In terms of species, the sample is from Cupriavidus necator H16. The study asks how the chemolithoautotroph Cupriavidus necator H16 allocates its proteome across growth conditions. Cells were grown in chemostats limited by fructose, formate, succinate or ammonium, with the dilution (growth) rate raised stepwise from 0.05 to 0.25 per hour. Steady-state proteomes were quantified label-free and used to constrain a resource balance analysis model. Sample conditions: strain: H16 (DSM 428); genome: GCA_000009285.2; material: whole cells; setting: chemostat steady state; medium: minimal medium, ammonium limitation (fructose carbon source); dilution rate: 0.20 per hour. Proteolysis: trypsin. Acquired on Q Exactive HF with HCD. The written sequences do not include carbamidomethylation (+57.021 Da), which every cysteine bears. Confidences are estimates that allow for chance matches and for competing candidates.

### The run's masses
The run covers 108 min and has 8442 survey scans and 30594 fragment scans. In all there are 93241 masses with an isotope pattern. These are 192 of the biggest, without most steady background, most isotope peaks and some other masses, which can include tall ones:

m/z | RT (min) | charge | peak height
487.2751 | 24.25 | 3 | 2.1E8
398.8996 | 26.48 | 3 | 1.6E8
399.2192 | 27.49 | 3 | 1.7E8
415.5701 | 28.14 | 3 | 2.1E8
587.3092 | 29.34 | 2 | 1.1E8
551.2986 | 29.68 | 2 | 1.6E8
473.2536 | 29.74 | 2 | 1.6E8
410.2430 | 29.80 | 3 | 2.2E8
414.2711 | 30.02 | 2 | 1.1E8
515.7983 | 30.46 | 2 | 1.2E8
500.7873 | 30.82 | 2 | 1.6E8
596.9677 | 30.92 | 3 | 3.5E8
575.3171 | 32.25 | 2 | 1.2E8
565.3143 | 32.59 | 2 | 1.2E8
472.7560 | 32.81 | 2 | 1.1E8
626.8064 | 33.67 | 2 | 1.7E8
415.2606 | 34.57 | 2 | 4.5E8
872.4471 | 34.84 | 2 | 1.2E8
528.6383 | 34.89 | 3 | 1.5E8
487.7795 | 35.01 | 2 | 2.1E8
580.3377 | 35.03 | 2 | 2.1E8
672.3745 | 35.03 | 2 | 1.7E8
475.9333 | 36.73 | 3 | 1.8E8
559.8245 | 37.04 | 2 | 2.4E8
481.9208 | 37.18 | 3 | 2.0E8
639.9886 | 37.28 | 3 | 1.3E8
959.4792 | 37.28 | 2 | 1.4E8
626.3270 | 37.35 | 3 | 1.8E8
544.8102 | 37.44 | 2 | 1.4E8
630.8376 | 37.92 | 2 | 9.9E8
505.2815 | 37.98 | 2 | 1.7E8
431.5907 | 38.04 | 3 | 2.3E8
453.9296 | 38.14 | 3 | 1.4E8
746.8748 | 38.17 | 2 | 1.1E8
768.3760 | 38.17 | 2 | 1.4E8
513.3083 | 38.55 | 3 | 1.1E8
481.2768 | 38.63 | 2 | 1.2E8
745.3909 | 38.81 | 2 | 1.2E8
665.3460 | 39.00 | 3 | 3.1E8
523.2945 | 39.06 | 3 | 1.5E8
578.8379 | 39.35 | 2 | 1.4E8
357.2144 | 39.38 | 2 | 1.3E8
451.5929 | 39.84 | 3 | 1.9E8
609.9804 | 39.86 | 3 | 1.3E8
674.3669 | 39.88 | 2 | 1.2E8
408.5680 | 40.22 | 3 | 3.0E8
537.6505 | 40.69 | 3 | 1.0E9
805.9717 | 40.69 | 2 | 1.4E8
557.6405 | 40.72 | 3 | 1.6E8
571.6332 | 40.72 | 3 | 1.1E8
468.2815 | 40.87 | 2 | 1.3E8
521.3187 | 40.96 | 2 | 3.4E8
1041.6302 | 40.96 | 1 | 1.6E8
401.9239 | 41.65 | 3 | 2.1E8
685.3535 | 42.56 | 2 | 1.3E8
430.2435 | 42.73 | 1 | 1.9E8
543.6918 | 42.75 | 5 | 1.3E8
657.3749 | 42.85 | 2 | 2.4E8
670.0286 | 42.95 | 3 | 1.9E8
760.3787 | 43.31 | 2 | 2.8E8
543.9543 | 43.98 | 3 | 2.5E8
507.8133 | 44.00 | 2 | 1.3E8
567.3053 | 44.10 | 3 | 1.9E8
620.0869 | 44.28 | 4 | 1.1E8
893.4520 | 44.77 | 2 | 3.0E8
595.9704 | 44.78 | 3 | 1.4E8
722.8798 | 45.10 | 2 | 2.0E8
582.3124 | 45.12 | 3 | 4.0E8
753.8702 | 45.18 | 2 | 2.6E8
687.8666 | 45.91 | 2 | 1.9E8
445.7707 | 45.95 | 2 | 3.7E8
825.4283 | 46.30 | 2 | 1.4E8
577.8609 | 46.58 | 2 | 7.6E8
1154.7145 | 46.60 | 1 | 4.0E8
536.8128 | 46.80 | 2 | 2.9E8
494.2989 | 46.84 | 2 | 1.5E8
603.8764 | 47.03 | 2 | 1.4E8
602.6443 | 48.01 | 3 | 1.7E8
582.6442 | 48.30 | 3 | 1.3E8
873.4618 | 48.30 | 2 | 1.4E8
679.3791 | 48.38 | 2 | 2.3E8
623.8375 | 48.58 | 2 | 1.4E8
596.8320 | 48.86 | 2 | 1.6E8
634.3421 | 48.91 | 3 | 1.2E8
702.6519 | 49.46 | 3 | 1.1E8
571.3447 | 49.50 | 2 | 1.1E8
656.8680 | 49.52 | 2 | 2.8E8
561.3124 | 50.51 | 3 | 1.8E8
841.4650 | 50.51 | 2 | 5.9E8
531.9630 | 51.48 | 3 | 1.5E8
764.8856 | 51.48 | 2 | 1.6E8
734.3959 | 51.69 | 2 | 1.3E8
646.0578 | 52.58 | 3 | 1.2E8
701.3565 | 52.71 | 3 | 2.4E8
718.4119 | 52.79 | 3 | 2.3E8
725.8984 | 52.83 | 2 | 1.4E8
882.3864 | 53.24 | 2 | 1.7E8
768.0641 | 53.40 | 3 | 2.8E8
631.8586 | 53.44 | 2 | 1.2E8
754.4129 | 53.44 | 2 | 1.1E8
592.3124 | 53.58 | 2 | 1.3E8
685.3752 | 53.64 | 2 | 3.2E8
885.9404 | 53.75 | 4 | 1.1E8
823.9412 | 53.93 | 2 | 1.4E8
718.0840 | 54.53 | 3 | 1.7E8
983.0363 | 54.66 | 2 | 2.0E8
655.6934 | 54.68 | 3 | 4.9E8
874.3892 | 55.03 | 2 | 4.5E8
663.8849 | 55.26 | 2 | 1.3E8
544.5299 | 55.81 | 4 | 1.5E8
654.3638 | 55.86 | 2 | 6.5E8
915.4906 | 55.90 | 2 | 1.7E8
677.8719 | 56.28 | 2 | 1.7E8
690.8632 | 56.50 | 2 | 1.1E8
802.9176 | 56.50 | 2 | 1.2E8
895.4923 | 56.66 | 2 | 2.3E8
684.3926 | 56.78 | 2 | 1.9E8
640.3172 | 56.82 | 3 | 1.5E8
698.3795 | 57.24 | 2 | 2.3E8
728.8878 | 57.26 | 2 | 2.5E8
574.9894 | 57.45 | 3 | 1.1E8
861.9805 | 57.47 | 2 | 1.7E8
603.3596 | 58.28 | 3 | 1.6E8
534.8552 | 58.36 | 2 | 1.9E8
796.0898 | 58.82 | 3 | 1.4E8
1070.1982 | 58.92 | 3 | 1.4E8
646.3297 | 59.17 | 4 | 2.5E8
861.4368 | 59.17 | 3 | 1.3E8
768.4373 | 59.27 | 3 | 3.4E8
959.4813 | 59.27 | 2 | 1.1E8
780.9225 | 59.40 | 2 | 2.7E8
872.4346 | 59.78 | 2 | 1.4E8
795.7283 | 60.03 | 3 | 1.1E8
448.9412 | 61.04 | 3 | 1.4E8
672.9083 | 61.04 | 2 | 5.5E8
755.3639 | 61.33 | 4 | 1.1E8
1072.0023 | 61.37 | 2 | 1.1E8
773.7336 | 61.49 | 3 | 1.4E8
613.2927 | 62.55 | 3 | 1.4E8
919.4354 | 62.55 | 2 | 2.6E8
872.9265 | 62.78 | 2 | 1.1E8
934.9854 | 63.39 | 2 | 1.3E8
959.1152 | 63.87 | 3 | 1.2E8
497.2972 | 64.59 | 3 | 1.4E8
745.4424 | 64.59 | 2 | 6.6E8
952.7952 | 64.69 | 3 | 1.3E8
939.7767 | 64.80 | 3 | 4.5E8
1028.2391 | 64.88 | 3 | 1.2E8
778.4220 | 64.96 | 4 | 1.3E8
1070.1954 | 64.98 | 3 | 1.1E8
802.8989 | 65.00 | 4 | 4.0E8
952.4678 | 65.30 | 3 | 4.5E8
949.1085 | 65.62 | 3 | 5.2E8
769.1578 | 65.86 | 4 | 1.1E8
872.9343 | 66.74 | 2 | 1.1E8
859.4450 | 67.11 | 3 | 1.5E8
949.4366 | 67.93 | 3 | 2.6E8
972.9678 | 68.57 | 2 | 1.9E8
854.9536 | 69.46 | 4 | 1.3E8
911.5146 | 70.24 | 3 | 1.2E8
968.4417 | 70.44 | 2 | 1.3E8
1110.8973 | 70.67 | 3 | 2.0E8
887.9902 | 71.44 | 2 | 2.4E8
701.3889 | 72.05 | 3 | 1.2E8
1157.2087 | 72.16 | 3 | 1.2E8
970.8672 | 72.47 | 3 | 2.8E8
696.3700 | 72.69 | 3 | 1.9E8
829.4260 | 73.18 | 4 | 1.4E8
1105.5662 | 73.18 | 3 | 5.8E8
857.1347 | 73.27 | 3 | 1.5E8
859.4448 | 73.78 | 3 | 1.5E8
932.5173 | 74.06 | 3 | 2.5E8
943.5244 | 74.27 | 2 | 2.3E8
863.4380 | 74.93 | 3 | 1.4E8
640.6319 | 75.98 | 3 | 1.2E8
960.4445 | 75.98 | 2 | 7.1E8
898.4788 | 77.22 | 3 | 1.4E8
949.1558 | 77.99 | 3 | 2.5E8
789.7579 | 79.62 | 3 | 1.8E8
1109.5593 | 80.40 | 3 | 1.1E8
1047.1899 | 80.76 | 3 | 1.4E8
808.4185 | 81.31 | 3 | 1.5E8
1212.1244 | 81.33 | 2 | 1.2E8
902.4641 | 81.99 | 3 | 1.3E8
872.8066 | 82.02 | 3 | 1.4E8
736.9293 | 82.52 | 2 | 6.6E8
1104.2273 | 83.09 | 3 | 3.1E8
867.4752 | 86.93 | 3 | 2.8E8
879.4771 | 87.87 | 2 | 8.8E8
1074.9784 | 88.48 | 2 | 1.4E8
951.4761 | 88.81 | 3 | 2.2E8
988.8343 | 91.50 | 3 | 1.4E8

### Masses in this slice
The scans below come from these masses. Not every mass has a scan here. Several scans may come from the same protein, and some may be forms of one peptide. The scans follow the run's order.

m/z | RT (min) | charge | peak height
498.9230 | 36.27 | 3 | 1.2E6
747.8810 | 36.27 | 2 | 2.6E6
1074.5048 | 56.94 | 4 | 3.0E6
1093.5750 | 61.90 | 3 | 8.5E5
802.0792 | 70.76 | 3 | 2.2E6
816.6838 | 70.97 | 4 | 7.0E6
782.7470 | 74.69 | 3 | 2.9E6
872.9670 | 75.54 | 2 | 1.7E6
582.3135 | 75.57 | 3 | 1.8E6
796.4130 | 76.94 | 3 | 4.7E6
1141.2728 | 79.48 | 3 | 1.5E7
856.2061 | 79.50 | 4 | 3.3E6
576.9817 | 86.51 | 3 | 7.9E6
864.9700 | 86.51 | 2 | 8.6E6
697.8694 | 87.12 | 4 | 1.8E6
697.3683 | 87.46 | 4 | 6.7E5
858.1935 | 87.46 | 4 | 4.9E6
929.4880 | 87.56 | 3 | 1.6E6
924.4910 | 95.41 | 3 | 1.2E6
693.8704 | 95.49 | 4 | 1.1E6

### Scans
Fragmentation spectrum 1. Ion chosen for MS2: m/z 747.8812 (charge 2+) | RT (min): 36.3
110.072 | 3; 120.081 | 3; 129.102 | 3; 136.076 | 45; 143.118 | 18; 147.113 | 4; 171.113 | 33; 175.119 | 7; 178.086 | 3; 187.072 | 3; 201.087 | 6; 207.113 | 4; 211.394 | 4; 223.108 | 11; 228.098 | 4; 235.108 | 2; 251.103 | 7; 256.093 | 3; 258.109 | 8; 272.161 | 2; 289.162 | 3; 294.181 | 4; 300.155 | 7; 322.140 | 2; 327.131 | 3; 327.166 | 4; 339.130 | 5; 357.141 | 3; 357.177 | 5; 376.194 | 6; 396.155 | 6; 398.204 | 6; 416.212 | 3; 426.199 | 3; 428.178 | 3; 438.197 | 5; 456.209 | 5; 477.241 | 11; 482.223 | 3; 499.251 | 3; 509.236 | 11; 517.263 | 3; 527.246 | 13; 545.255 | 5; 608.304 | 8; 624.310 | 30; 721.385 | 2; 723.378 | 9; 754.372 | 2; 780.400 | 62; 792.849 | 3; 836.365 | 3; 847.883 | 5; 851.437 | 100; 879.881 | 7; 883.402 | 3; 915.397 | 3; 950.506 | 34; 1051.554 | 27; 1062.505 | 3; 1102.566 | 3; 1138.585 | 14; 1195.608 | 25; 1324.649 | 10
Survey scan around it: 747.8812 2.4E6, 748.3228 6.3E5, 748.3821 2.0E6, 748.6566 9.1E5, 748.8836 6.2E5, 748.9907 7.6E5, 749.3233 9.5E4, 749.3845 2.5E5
Fragment assignments: immonium F (120.08); a2 (143.12); b2 (171.11); y1 (175.12); internal-EG (187.07); internal-AE (201.09); internal-AEG (258.11); a3 (272.16); y2 (289.16); b3 (300.16); b4 (357.18); y3 (376.19); b5-H2O (426.20); y4 (477.24); a6 (517.26); b6-H2O (527.25); b6 (545.26); y5 (624.31); y6 (723.38); b9-H2O (754.37); y7 (780.40); y8 (851.44); y9 (950.51); y10 (1051.55); y11 (1138.59); y12 (1195.61); y13 (1324.65)
Peptide candidates:
#1 VAEGSTVAGVFTSNR	very high
Protein: Arginine biosynthesis bifunctional protein ArgJ (argJ, Q0K6N4)

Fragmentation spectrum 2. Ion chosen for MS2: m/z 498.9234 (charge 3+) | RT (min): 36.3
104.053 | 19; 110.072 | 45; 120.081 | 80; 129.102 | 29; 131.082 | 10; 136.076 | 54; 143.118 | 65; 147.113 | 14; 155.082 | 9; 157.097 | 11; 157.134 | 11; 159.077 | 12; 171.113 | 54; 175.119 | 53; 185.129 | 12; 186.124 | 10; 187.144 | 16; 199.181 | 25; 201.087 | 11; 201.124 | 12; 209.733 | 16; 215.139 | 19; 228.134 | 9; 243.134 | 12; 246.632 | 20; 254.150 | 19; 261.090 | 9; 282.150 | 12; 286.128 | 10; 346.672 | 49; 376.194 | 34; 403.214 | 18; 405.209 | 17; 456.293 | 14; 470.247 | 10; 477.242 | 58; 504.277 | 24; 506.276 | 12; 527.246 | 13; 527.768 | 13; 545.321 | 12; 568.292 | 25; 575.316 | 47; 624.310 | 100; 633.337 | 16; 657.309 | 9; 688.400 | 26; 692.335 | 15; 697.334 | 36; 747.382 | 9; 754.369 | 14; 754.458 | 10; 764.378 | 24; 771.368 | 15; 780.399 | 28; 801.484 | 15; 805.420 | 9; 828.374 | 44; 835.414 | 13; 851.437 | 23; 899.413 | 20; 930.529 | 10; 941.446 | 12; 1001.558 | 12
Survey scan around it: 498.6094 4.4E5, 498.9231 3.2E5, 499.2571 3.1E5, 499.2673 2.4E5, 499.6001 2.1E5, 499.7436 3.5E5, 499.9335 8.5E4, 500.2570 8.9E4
Same neutral mass as scan 1, at another charge and at about the same time. The peaks in common include scan 1's b2, y1, y3, y4, y5, y7 and y8.
Fragment assignments: immonium F (120.08); a2 (143.12); b2 (171.11); y1 (175.12); internal-VAG (228.13); y3 (376.19); y4 (477.24); b6-H2O (527.25); y5 (624.31); b9-H2O (754.37); y7 (780.40); y8 (851.44)
Peptide candidates:
#1 VAEGSTVAGVFTSNR	very high
Protein: Arginine biosynthesis bifunctional protein ArgJ (argJ, Q0K6N4)

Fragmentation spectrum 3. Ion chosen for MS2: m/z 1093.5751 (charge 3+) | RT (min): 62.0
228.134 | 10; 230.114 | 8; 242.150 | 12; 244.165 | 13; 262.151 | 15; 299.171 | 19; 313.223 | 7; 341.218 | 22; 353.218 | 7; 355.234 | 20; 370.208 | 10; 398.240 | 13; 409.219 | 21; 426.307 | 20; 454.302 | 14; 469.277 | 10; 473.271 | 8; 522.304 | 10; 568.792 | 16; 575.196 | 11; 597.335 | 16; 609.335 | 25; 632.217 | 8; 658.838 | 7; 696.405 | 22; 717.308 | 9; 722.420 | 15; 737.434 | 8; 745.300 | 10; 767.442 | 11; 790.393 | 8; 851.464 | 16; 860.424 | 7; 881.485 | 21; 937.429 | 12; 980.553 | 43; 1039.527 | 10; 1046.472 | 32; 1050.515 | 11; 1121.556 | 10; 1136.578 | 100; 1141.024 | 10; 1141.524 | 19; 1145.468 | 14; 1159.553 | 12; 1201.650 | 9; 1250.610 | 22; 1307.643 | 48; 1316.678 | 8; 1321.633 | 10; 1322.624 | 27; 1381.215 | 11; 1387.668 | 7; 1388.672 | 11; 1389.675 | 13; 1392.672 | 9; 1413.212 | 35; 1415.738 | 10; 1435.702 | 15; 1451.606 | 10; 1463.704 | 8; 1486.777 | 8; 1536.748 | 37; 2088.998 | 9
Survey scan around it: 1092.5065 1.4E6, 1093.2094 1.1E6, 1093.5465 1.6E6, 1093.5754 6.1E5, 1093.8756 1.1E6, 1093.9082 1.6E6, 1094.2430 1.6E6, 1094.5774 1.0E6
Fragment assignments: y4-H2O^2 (228.13); y2 (244.17); a4 (313.22); b4 (341.22); a5 (426.31); b5 (454.30); y4 (473.27); y7 (790.39); y8 (937.43); y9 (1050.52); y10 (1121.56); y12 (1321.63); y27-CH4SO^2 (1381.22); y13 (1392.67); y27^2 (1413.21); y14 (1463.70); y19 (2089.00)
Peptide candidates:
#1 LVAGLPAAIANAKPDNWLAAAEAIM[+15.9949]TTDTQPK	high
Protein: Arginine biosynthesis bifunctional protein ArgJ (argJ, Q0K6N4)

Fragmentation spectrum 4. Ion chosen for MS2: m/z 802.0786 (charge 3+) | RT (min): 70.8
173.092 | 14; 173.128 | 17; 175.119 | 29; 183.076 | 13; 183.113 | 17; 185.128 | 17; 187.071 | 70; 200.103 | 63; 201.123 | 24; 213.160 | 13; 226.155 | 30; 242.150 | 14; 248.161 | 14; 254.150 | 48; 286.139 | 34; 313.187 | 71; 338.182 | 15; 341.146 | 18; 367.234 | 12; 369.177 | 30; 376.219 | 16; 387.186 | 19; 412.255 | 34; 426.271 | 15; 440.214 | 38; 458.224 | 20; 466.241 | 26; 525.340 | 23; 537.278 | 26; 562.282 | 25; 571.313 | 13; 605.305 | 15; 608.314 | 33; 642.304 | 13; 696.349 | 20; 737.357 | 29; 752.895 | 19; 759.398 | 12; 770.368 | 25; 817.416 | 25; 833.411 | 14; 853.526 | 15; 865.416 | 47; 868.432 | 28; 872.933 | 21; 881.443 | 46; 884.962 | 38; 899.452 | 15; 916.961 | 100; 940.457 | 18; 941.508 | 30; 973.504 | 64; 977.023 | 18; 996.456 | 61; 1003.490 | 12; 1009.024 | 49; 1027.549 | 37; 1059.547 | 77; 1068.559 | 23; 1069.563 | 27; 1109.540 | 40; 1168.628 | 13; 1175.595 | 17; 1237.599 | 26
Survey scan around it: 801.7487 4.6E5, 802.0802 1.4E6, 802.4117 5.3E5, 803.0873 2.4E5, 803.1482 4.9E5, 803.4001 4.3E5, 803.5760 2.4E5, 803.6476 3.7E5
Fragment assignments: internal-TA (173.09); internal-VT-CO (173.13); internal-VT-H2O (183.11); internal-AL (185.13); b2 (187.07); internal-AQ (200.10); internal-VT (201.12); internal-IV (213.16); y2 (248.16); b3 (286.14); internal-LAQ (313.19); b4-H2O (369.18); y4 (376.22); b4 (387.19); b5-H2O (440.21); b5 (458.22); y6 (562.28); b6 (571.31); y13^2 (696.35); y14^2 (752.90); y15^2 (817.42); y8 (833.41); y16-NH3^2 (872.93); y16^2 (881.44); y17-CH4SO^2 (884.96); b9 (899.45); y17^2 (916.96); y18-CH4SO^2 (941.51); y18^2 (973.50); y19-CH4SO^2 (977.02); y19^2 (1009.02); y10-H2O (1027.55); y20^2 (1059.55)
Peptide candidates:
#1 DAVTALAQELAQM[+15.9949]IVRDGEGATK at M+1	very high
Protein: Arginine biosynthesis bifunctional protein ArgJ (argJ, Q0K6N4)

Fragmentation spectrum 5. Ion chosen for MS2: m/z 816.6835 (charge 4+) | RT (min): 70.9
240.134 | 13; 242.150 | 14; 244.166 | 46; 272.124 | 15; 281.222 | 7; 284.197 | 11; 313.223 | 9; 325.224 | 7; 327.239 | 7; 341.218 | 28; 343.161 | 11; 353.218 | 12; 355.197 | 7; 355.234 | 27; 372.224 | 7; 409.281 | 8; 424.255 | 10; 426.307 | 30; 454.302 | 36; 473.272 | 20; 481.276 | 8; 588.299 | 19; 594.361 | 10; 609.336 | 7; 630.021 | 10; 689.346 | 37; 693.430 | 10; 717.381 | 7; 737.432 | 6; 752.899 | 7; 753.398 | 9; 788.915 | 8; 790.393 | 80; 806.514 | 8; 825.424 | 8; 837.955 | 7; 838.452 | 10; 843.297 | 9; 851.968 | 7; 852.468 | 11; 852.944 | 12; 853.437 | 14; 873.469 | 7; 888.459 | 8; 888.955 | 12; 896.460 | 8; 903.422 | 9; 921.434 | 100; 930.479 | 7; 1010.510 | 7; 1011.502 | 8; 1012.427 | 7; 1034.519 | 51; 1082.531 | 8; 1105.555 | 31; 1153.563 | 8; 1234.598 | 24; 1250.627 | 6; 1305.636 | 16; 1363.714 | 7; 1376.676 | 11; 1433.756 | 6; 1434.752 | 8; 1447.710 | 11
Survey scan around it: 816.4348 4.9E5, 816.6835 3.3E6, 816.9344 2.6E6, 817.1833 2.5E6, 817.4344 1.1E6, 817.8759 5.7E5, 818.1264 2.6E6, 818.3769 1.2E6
Fragment assignments: internal-PAA (240.13); internal-AGL (242.15); y2 (244.17); internal-AAE (272.12); b3 (284.20); a4 (313.22); b4 (341.22); internal-AAAE (343.16); internal-LPAA (353.22); y3-NH3 (355.20); y3 (372.22); internal-PAAIA (424.26); a5 (426.31); b5 (454.30); y4 (473.27); y5 (588.30); y6 (689.35); b8 (693.43); y7 (790.39); b9 (806.51); b17^2 (851.97); b17^2 iso1 (852.47); y8-H2O (903.42); y8 (921.43); y9 (1034.52); y10 (1105.56); y11 (1234.60); y12 (1305.64); y13 (1376.68); y14 (1447.71)
Peptide candidates:
#1 LVAGLPAAIANAKPDNWLAAAEAIMTTDTQPK at M+1	very high
Protein: Arginine biosynthesis bifunctional protein ArgJ (argJ, Q0K6N4)

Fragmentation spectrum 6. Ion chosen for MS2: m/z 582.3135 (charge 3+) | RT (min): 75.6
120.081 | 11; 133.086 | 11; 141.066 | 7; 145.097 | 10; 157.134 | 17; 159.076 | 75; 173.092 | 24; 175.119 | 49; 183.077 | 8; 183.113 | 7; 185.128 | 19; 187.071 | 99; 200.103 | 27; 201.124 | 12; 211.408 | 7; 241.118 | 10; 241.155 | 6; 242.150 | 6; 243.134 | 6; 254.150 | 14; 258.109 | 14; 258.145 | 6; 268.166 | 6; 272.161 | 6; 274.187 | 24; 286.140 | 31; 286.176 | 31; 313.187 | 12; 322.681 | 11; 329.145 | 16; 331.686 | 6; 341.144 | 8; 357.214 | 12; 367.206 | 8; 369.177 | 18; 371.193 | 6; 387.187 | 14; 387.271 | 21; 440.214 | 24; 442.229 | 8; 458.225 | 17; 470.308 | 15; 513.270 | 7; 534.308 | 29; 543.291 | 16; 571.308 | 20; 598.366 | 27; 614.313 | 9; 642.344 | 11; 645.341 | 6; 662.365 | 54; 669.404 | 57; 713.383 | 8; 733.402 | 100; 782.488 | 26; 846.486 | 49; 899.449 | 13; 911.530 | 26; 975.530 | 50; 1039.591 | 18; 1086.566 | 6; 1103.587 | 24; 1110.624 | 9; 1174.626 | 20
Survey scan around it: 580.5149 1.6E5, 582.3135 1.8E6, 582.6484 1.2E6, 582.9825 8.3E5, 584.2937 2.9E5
Fragment assignments: internal-TA-CO (145.10); internal-AL-CO (157.13); a2 (159.08); internal-TA (173.09); y1 (175.12); internal-VT-H2O (183.11); internal-AL (185.13); b2 (187.07); internal-AQ (200.10); internal-VT (201.12); internal-EL (243.13); internal-AVT-H2O (254.15); internal-QE (258.11); a3 (258.15); internal-TAL-H2O (268.17); internal-AVT (272.16); y2 (274.19); b3 (286.14); internal-TAL (286.18); internal-LAQ (313.19); internal-AQE (329.15); y5^2 (331.69); internal-TALA (357.21); y6^2 (367.21); b4-H2O (369.18); internal-QEL (371.19); b4 (387.19); y3 (387.27); b5-H2O (440.21); internal-LAQE (442.23); b5 (458.23); y4-CH4SO (470.31); y4 (534.31); y9-H2O^2 (543.29); b6 (571.31); y5-CH4SO (598.37); b7 (642.34); y5-NH3 (645.34); y5 (662.37); y6-CH4SO (669.40); y6 (733.40); y7-CH4SO (782.49); y7 (846.49); b9 (899.45); y8-CH4SO (911.53); y8 (975.53); y9-CH4SO (1039.59); y9-NH3 (1086.57); y9 (1103.59); y10-CH4SO (1110.62); y10 (1174.63)
Peptide candidates:
#1 DAVTALAQELAQM[+15.9949]IVR	very high
Protein: Arginine biosynthesis bifunctional protein ArgJ (argJ, Q0K6N4)

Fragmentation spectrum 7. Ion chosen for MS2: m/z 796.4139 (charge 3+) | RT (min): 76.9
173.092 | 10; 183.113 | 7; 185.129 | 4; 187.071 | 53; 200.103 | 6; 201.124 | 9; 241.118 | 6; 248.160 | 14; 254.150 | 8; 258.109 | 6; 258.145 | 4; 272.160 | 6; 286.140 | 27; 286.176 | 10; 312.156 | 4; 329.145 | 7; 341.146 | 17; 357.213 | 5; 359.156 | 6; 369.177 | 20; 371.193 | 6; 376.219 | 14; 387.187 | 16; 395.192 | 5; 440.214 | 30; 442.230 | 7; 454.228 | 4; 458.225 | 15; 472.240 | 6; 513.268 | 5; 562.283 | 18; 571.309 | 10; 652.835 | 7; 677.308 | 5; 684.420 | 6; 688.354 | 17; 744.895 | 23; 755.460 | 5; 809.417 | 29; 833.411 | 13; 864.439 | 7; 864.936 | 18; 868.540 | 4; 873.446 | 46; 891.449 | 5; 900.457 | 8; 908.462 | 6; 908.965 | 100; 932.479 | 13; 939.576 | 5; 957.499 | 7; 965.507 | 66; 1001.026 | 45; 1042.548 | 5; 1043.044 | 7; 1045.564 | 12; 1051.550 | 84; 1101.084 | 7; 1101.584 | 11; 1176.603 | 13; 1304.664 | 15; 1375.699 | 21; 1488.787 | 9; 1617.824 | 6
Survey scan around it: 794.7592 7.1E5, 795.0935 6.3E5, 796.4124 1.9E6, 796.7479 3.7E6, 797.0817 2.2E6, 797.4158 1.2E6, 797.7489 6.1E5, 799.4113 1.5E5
Relative to scan 6, the neutral mass is about 642.30 Da heavier. The peaks in common include that scan's b2, b3, b4, b5 and b6. Moved by the same mass, divided by the ion's charge: scan 6's y4 to 1176.60 (y11 here), y5 to 1304.66 (y12 here), y5^2 to 652.84 (y12^2 here), y6 to 1375.70 (y13 here), y6^2 to 688.35 (y13^2 here).
Fragment assignments: internal-TA (173.09); internal-VT-H2O (183.11); internal-AL (185.13); b2 (187.07); internal-AQ (200.10); internal-VT (201.12); y2 (248.16); internal-AVT-H2O (254.15); internal-QE (258.11); a3 (258.15); internal-AVT (272.16); b3 (286.14); internal-TAL (286.18); internal-AQE (329.15); internal-TALA (357.21); internal-EGAT (359.16); b4-H2O (369.18); internal-QEL (371.19); y4 (376.22); b4 (387.19); b5-H2O (440.21); internal-LAQE (442.23); b5 (458.23); y6 (562.28); b6 (571.31); y12^2 (652.84); y7 (677.31); y13^2 (688.35); y14^2 (744.90); y15^2 (809.42); y8 (833.41); y16-H2O^2 (864.44); y16-NH3^2 (864.94); y16^2 (873.45); y17-NH3^2 (900.46); y17^2 (908.97); y9 (932.48); y18^2 (965.51); y19^2 (1001.03); y20-H2O^2 (1042.55); y20-NH3^2 (1043.04); y10 (1045.56); y20^2 (1051.55); y21^2 (1101.08); y21^2 iso1 (1101.58); y11 (1176.60); y12 (1304.66); y13 (1375.70); y14 (1488.79); y15 (1617.82)
Peptide candidates:
#1 DAVTALAQELAQMIVRDGEGATK	very high
Protein: Arginine biosynthesis bifunctional protein ArgJ (argJ, Q0K6N4)

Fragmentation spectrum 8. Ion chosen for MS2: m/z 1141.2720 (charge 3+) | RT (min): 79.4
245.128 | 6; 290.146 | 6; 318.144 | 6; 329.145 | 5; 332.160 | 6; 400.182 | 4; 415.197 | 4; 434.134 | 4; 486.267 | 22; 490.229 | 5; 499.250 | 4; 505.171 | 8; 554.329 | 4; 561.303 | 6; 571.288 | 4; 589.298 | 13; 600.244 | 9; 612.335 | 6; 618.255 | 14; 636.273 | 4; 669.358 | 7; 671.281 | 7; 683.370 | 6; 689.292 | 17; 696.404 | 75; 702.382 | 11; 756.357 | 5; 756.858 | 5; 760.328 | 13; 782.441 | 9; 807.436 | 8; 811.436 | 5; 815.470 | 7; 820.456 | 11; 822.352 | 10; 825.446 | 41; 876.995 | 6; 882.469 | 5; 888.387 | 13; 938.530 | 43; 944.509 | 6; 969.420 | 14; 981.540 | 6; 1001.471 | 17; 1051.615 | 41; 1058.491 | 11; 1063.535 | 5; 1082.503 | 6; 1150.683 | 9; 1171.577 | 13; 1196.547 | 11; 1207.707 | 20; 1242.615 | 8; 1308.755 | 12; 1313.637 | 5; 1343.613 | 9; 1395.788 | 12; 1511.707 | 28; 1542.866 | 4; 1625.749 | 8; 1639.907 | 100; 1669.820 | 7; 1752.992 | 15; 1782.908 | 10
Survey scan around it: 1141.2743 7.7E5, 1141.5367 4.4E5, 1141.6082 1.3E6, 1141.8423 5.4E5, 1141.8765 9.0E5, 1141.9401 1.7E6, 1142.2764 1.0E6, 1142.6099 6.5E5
Fragment assignments: internal-PF (245.13); y2 (290.15); internal-AEQ (329.15); internal-PFS (332.16); internal-AAEQ (400.18); b4 (434.13); y4 (486.27); internal-PFSTG (490.23); b5 (505.17); internal-PFSTGV (589.30); b6-H2O (600.24); b6 (618.26); b7-H2O (671.28); b7 (689.29); y6 (696.40); b8 (760.33); y7-H2O (807.44); y15^2 (820.46); y7 (825.45); y16^2 (877.00); b9 (888.39); y8 (938.53); b10 (1001.47); y9 (1051.62); b11 (1058.49); y10 (1150.68); b12 (1171.58); y11 (1207.71); b13 (1242.62); y12 (1308.76); y13 (1395.79); y15 (1639.91); b17 (1669.82); y16 (1752.99); b18 (1782.91)
Peptide candidates:
#1 ASCDALAAQLGIAAEQVLPFSTGVILEPLPVDR	very high
Protein: Arginine biosynthesis bifunctional protein ArgJ (argJ, Q0K6N4)

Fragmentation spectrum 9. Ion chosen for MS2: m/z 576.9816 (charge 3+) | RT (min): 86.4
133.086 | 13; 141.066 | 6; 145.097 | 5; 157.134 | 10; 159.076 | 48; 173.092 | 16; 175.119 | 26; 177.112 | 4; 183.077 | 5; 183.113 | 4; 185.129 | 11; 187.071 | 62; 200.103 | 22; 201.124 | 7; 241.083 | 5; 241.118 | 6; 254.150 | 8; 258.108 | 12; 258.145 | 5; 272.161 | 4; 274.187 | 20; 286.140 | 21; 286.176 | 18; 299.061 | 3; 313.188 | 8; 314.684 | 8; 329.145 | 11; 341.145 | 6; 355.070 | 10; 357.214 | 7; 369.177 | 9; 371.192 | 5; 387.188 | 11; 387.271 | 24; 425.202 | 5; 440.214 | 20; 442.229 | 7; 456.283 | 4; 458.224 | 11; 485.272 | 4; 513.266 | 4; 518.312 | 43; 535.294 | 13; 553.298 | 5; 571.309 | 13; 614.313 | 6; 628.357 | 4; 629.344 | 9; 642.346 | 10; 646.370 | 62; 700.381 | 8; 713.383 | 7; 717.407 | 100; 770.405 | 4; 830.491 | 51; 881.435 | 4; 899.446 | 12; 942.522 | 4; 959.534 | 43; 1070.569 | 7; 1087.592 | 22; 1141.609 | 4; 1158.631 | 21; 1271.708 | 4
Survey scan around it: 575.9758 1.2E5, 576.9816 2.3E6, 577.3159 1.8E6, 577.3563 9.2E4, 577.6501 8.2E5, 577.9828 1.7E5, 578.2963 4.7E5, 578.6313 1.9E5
Compared with scan 6, this peptide measures about 16.00 Da lighter. Recurring here: that scan's b4, b5, b6, b7, b9, y1, y2 and y3. Shifted by that mass: that scan's y4 to 518.31, y5 to 646.37, y6 to 717.41, y7 to 830.49, y8 to 959.53.
Fragment assignments: internal-TA-CO (145.10); internal-AL-CO (157.13); a2 (159.08); internal-TA (173.09); y1 (175.12); internal-VT-H2O (183.11); internal-AL (185.13); b2 (187.07); internal-AQ (200.10); internal-VT (201.12); internal-AVT-H2O (254.15); internal-QE (258.11); a3 (258.15); internal-AVT (272.16); y2 (274.19); b3 (286.14); internal-TAL (286.18); internal-LAQ (313.19); internal-AQE (329.15); internal-TALA (357.21); b4-H2O (369.18); internal-QEL (371.19); b4 (387.19); y3 (387.27); b5-H2O (440.21); internal-LAQE (442.23); b5 (458.22); y4 (518.31); y9-H2O^2 (535.29); b6-H2O (553.30); b6 (571.31); y5-NH3 (629.34); b7 (642.35); y5 (646.37); y6-NH3 (700.38); y6 (717.41); b8 (770.41); y7 (830.49); b9-H2O (881.44); b9 (899.45); y8 (959.53); y9-NH3 (1070.57); y9 (1087.59); y10-NH3 (1141.61); y10 (1158.63); y11 (1271.71)
Peptide candidates:
#1 DAVTALAQELAQMIVR	very high
Protein: Arginine biosynthesis bifunctional protein ArgJ (argJ, Q0K6N4)

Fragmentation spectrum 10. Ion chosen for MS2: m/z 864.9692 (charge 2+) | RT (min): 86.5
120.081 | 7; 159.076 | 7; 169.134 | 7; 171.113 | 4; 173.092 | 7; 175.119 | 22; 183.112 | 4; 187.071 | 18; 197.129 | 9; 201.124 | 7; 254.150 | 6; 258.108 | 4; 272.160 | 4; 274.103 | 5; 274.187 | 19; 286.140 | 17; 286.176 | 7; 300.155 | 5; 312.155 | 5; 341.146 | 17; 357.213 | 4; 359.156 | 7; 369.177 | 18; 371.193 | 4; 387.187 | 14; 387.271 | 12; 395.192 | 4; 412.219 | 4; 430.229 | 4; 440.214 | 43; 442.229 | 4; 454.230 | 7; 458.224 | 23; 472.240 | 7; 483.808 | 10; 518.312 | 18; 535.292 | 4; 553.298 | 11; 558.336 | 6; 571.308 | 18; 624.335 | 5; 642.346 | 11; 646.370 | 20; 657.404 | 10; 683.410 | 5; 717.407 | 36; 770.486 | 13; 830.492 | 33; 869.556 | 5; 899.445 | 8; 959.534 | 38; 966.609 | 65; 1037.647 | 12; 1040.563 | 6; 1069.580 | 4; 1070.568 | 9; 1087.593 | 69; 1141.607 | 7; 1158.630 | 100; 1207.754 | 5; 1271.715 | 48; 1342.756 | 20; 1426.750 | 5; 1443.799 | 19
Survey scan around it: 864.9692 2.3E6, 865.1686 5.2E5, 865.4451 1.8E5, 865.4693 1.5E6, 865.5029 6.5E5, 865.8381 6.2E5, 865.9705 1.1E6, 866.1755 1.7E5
Same neutral mass as scan 9, in a different charge state and at about the same time. The peaks in common include that scan's y4, y5, y6, y7, y8, y9, y10 and y11.
Fragment assignments: a2 (159.08); internal-AV (171.11); internal-TA (173.09); y1 (175.12); internal-VT-H2O (183.11); b2 (187.07); internal-VT (201.12); internal-AVT-H2O (254.15); internal-QE (258.11); internal-AVT (272.16); y2 (274.19); b3 (286.14); internal-TAL (286.18); internal-TALA (357.21); b4-H2O (369.18); internal-QEL (371.19); b4 (387.19); y3 (387.27); a5 (430.23); b5-H2O (440.21); internal-LAQE (442.23); b5 (458.22); y4 (518.31); y9-H2O^2 (535.29); b6-H2O (553.30); b6 (571.31); b7-H2O (624.34); b7 (642.35); y5 (646.37); y6 (717.41); y7 (830.49); b9 (899.45); y8 (959.53); y9-H2O (1069.58); y9-NH3 (1070.57); y9 (1087.59); y10-NH3 (1141.61); y10 (1158.63); y11 (1271.72); y12 (1342.76); y13 (1443.80)
Peptide candidates:
#1 DAVTALAQELAQMIVR	very high
Protein: Arginine biosynthesis bifunctional protein ArgJ (argJ, Q0K6N4)

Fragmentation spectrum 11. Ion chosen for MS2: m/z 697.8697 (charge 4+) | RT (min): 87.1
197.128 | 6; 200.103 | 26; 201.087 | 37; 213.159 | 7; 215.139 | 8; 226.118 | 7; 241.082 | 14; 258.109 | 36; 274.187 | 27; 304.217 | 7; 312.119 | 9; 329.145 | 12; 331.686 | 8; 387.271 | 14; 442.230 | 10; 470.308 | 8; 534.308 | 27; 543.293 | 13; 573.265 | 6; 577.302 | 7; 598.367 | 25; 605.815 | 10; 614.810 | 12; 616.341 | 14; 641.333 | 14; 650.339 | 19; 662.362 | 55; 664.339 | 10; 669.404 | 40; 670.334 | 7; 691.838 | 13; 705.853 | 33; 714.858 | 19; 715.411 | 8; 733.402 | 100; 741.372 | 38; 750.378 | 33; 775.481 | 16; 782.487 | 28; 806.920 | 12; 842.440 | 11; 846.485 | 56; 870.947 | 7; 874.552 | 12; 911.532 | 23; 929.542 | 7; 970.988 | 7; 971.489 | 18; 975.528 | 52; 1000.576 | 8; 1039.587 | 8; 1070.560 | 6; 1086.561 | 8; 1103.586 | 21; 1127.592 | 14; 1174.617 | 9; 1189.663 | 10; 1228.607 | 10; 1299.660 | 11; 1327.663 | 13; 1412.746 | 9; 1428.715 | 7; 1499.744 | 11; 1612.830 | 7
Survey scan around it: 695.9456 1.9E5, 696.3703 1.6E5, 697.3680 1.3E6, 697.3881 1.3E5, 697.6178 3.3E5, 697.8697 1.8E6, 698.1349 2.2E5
Fragment assignments: internal-AQ (200.10); b2 (201.09); internal-IV (213.16); internal-GPA (226.12); b3 (258.11); y2 (274.19); internal-AQE (329.15); y5^2 (331.69); y3 (387.27); internal-LAQE (442.23); y4-CH4SO (470.31); y4 (534.31); y9-H2O^2 (543.29); b6 (573.27); y5-CH4SO (598.37); y5 (662.36); b13^2 (664.34); y6-CH4SO (669.40); b14-H2O^2 (705.85); b14^2 (714.86); y6 (733.40); b15-H2O^2 (741.37); b15^2 (750.38); y7-CH4SO (782.49); b16^2 (806.92); b17^2 (842.44); y7 (846.49); y8-CH4SO (911.53); b19^2 (970.99); b19^2 iso1 (971.49); y8 (975.53); y9-CH4SO (1039.59); y9-NH3 (1086.56); y9 (1103.59); y10 (1174.62); a13 (1299.66); b13 (1327.66); b14 (1428.72); b15 (1499.74); b16 (1612.83)
Peptide candidates:
#1 AEGPAFEALRDAVTALAQELAQM[+15.9949]IVR at M+2	very high
Protein: Arginine biosynthesis bifunctional protein ArgJ (argJ, Q0K6N4)

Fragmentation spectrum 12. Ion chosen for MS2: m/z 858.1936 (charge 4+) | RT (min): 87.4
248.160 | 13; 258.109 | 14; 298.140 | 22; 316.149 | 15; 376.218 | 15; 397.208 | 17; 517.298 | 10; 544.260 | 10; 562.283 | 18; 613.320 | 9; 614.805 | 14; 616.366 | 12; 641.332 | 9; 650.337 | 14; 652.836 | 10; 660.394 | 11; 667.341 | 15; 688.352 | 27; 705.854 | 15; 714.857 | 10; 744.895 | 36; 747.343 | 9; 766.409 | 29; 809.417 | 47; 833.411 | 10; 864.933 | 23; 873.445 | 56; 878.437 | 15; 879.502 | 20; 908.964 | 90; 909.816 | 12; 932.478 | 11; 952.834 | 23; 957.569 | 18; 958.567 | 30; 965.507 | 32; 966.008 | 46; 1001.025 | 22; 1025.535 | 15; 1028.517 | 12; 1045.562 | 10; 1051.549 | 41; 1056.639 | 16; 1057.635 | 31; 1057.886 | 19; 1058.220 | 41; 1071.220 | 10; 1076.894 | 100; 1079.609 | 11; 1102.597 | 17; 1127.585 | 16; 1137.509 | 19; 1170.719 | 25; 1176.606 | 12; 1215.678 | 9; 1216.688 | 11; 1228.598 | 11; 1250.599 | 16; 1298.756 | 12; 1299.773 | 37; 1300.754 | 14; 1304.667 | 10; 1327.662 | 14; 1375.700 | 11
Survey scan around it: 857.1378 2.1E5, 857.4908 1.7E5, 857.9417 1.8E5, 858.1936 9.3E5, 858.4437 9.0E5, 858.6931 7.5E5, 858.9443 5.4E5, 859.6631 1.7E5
Fragment assignments: y2 (248.16); b3 (258.11); y4 (376.22); y6 (562.28); b12^2 (614.81); y12^2 (652.84); y13^2 (688.35); b14-H2O^2 (705.85); b14^2 (714.86); y14^2 (744.90); y15^2 (809.42); y8 (833.41); y16-NH3^2 (864.93); y16^2 (873.45); y17^2 (908.96); y26^3 (909.82); y9 (932.48); y27^3 (952.83); y18^2 (965.51); y18^2 iso1 (966.01); y19^2 (1001.03); y29^3 (1025.54); y10 (1045.56); y20^2 (1051.55); y30^3 (1057.89); y30^3 iso1 (1058.22); y31^3 (1076.89); y11 (1176.61); b12 (1228.60); y12 (1304.67); b13 (1327.66); y13 (1375.70)
Peptide candidates:
#1 AEGPAFEALRDAVTALAQELAQMIVRDGEGATK at M+1	very high
Protein: Arginine biosynthesis bifunctional protein ArgJ (argJ, Q0K6N4)

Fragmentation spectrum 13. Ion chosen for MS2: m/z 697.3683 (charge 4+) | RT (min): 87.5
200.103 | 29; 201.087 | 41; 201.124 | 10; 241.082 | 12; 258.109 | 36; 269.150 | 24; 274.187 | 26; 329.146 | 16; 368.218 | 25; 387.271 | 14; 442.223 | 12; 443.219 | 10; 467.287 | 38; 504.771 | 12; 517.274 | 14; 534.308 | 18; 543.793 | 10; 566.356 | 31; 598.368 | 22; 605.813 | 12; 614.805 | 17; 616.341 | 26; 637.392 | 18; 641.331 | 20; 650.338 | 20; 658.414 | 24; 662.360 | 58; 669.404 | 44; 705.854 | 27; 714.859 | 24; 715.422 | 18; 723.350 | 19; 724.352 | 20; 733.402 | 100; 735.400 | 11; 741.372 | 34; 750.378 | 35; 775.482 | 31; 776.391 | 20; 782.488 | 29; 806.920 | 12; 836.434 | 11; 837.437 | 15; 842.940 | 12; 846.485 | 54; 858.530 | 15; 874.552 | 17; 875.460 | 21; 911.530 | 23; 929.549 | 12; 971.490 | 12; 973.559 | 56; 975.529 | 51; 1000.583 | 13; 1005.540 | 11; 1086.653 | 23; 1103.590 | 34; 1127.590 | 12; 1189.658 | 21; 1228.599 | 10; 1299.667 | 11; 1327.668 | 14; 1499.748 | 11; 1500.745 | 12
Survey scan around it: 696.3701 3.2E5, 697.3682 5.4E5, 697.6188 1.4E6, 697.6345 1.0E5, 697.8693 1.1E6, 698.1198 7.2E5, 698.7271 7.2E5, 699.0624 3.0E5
Relative to scan 6, this peptide measures about 1041.53 Da heavier. Shared peaks include that scan's y2, y3, y4, y5, y6, y7, y8 and y9. Shifted by that mass: scan 6's b2 to 1228.60 (b12 here), b3 to 1327.67 (b13 here), b5 to 1499.75 (b15 here).
Fragment assignments: internal-AQ (200.10); b2 (201.09); internal-VT (201.12); b3 (258.11); y2 (274.19); internal-AQE (329.15); y3 (387.27); y4 (534.31); y5-CH4SO (598.37); b12^2 (614.81); y5 (662.36); y6-CH4SO (669.40); b14-H2O^2 (705.85); b14^2 (714.86); y6 (733.40); b15-H2O^2 (741.37); b15^2 (750.38); y7-CH4SO (782.49); b16^2 (806.92); y7 (846.49); y8-CH4SO (911.53); y8 (975.53); y9 (1103.59); b12 (1228.60); a13 (1299.67); b13 (1327.67); b15 (1499.75); b15 iso1 (1500.75)
Peptide candidates:
#1 AEGPAFEALRDAVTALAQELAQM[+15.9949]IVR	very high
Protein: Arginine biosynthesis bifunctional protein ArgJ (argJ, Q0K6N4)

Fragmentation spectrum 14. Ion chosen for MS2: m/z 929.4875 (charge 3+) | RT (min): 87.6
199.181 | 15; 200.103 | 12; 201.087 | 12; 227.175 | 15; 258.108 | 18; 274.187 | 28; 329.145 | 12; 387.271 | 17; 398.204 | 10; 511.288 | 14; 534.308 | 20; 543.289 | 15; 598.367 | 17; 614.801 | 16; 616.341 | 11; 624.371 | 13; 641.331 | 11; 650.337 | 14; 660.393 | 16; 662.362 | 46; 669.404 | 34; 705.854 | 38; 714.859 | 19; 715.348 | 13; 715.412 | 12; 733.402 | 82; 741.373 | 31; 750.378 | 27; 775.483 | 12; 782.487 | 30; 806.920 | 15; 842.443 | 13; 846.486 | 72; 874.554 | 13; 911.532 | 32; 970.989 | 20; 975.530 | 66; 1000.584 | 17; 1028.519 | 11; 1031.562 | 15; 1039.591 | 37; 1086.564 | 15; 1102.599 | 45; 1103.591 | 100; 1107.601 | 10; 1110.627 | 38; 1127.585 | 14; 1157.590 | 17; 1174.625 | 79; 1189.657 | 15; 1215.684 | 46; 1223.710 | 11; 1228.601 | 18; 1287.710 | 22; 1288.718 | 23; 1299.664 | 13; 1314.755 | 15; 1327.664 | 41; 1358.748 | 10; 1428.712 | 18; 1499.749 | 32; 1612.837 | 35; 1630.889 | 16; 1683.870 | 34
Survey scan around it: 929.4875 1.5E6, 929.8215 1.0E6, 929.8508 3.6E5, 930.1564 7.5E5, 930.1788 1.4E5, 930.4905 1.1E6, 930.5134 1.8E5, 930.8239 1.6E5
The same neutral mass as scan 13, in a different charge state and at about the same time. Recurring here: scan 13's y2, y3, y4, y5, y6, y7, y8 and y9.
Fragment assignments: internal-AQ (200.10); b2 (201.09); b3 (258.11); y2 (274.19); internal-AQE (329.15); y3 (387.27); y4 (534.31); y9-H2O^2 (543.29); y5-CH4SO (598.37); b12^2 (614.80); y5 (662.36); y6-CH4SO (669.40); b14-H2O^2 (705.85); b14^2 (714.86); y6 (733.40); b15-H2O^2 (741.37); b15^2 (750.38); y7-CH4SO (782.49); b16^2 (806.92); b17^2 (842.44); y7 (846.49); y8-CH4SO (911.53); b19^2 (970.99); y8 (975.53); y9-CH4SO (1039.59); y9-NH3 (1086.56); y9 (1103.59); y20^2 (1107.60); y10-CH4SO (1110.63); y10-NH3 (1157.59); y10 (1174.63); y11-CH4SO (1223.71); b12 (1228.60); y11 (1287.71); y11 iso1 (1288.72); a13 (1299.66); b13 (1327.66); y12 (1358.75); b14 (1428.71); b15 (1499.75); b16 (1612.84); b17 (1683.87)
Peptide candidates:
#1 AEGPAFEALRDAVTALAQELAQM[+15.9949]IVR	very high
Protein: Arginine biosynthesis bifunctional protein ArgJ (argJ, Q0K6N4)

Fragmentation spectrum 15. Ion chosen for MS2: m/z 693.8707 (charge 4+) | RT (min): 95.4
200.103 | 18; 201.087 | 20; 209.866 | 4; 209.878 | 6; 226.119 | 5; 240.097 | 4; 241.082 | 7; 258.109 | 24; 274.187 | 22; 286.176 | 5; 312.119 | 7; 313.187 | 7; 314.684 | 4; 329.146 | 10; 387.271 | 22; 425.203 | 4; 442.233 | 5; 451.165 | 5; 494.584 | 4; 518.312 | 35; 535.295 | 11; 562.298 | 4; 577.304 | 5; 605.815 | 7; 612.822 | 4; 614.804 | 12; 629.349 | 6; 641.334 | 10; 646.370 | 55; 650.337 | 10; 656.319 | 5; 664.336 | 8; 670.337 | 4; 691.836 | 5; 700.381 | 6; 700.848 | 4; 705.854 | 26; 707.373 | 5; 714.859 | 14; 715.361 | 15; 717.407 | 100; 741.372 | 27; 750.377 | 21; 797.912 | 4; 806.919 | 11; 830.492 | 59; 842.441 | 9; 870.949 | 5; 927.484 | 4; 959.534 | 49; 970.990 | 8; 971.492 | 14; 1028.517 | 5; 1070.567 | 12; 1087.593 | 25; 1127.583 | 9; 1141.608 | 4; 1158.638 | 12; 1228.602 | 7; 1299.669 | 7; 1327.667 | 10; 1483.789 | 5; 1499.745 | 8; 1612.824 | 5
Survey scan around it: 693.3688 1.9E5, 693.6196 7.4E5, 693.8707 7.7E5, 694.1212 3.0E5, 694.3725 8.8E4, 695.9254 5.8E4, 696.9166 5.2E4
Fragment assignments: internal-AQ (200.10); b2 (201.09); internal-GPA (226.12); b3-H2O (240.10); b3 (258.11); y2 (274.19); internal-TAL (286.18); internal-LAQ (313.19); internal-AQE (329.15); y3 (387.27); internal-LAQE (442.23); y4 (518.31); y9-H2O^2 (535.30); b12^2 (614.80); y5-NH3 (629.35); y5 (646.37); b13^2 (664.34); y6-NH3 (700.38); b14-H2O^2 (705.85); b14^2 (714.86); b14^2 iso1 (715.36); y6 (717.41); b15-H2O^2 (741.37); b15^2 (750.38); b16-H2O^2 (797.91); b16^2 (806.92); y7 (830.49); b17^2 (842.44); y8 (959.53); b19^2 (970.99); b19^2 iso1 (971.49); y9-NH3 (1070.57); y9 (1087.59); y10-NH3 (1141.61); y10 (1158.64); b12 (1228.60); a13 (1299.67); b13 (1327.67); b15 (1499.75); b16 (1612.82)
Peptide candidates:
#1 AEGPAFEALRDAVTALAQELAQMIVR at M+2	very high
Protein: Arginine biosynthesis bifunctional protein ArgJ (argJ, Q0K6N4)

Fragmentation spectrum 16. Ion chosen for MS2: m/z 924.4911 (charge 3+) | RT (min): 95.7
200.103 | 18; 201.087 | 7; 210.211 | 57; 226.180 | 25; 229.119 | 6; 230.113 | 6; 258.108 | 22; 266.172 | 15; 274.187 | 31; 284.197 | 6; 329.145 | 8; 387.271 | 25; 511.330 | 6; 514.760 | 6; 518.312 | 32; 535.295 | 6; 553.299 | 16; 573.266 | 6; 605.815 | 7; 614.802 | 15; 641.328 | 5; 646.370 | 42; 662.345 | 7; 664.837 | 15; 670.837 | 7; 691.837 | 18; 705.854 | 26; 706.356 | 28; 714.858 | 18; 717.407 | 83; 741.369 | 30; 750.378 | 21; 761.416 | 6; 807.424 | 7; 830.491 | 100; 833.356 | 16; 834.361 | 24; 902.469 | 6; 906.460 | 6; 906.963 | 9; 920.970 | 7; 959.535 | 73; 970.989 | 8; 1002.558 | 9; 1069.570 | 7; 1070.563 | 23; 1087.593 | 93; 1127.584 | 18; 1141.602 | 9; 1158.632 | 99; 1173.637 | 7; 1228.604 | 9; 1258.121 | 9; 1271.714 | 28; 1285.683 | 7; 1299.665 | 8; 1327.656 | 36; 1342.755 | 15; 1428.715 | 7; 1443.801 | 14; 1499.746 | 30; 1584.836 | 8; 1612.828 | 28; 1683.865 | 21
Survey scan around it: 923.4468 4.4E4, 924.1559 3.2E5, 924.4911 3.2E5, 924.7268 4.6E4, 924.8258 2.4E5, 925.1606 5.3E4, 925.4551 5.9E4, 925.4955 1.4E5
Fragment assignments: internal-AQ (200.10); b2 (201.09); a3 (230.11); b3 (258.11); y2 (274.19); internal-AQE (329.15); y3 (387.27); y4 (518.31); y9-H2O^2 (535.30); b6 (573.27); b12^2 (614.80); y5 (646.37); b14-H2O^2 (705.85); b14-H2O^2 iso1 (706.36); b14^2 (714.86); y6 (717.41); b15-H2O^2 (741.37); b15^2 (750.38); y7 (830.49); b18^2 (906.46); b18^2 iso1 (906.96); y8 (959.54); b19^2 (970.99); y9-NH3 (1070.56); y9 (1087.59); y10-NH3 (1141.60); y10 (1158.63); b12 (1228.60); y11 (1271.71); y24^2 (1285.68); a13 (1299.67); b13 (1327.66); y12 (1342.76); b14 (1428.72); y13 (1443.80); b15 (1499.75); a16 (1584.84); b16 (1612.83); b17 (1683.87)
Peptide candidates:
#1 AEGPAFEALRDAVTALAQELAQMIVR at M+1	very high
Protein: Arginine biosynthesis bifunctional protein ArgJ (argJ, Q0K6N4)

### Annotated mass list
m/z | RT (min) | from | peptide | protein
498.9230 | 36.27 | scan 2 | VAEGSTVAGVFTSNR | argJ
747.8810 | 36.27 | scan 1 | VAEGSTVAGVFTSNR | argJ
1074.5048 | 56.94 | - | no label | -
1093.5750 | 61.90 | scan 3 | LVAGLPAAIANAKPDNWLAAAEAIM[+15.9949]TTDTQPK | argJ
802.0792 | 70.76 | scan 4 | DAVTALAQELAQM[+15.9949]IVRDGEGATK at M+1 | argJ
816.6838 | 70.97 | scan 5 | LVAGLPAAIANAKPDNWLAAAEAIMTTDTQPK at M+1 | argJ
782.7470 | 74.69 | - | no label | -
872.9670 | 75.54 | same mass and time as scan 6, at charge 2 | DAVTALAQELAQM[+15.9949]IVR | argJ
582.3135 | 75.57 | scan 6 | DAVTALAQELAQM[+15.9949]IVR | argJ
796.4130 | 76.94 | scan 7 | DAVTALAQELAQMIVRDGEGATK | argJ
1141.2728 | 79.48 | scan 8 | ASCDALAAQLGIAAEQVLPFSTGVILEPLPVDR | argJ
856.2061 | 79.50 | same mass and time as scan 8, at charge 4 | ASCDALAAQLGIAAEQVLPFSTGVILEPLPVDR | argJ
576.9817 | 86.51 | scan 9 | DAVTALAQELAQMIVR | argJ
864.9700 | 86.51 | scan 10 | DAVTALAQELAQMIVR | argJ
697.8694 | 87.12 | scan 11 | AEGPAFEALRDAVTALAQELAQM[+15.9949]IVR at M+2 | argJ
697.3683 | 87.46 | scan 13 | AEGPAFEALRDAVTALAQELAQM[+15.9949]IVR | argJ
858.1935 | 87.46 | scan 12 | AEGPAFEALRDAVTALAQELAQMIVRDGEGATK at M+1 | argJ
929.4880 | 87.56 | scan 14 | AEGPAFEALRDAVTALAQELAQM[+15.9949]IVR | argJ
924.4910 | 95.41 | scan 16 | AEGPAFEALRDAVTALAQELAQMIVR at M+1 | argJ
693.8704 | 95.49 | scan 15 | AEGPAFEALRDAVTALAQELAQMIVR at M+2 | argJ

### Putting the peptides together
- Scans 1, 2, 3, 4, 5, 6, 7, 8, 9, 10, 11, 12, 13, 14, 15 and 16: 7 peptides of Arginine biosynthesis bifunctional protein ArgJ (argJ, Q0K6N4). These scans cover residues 41-55, 98-162 and 251-283 of its 408 residues.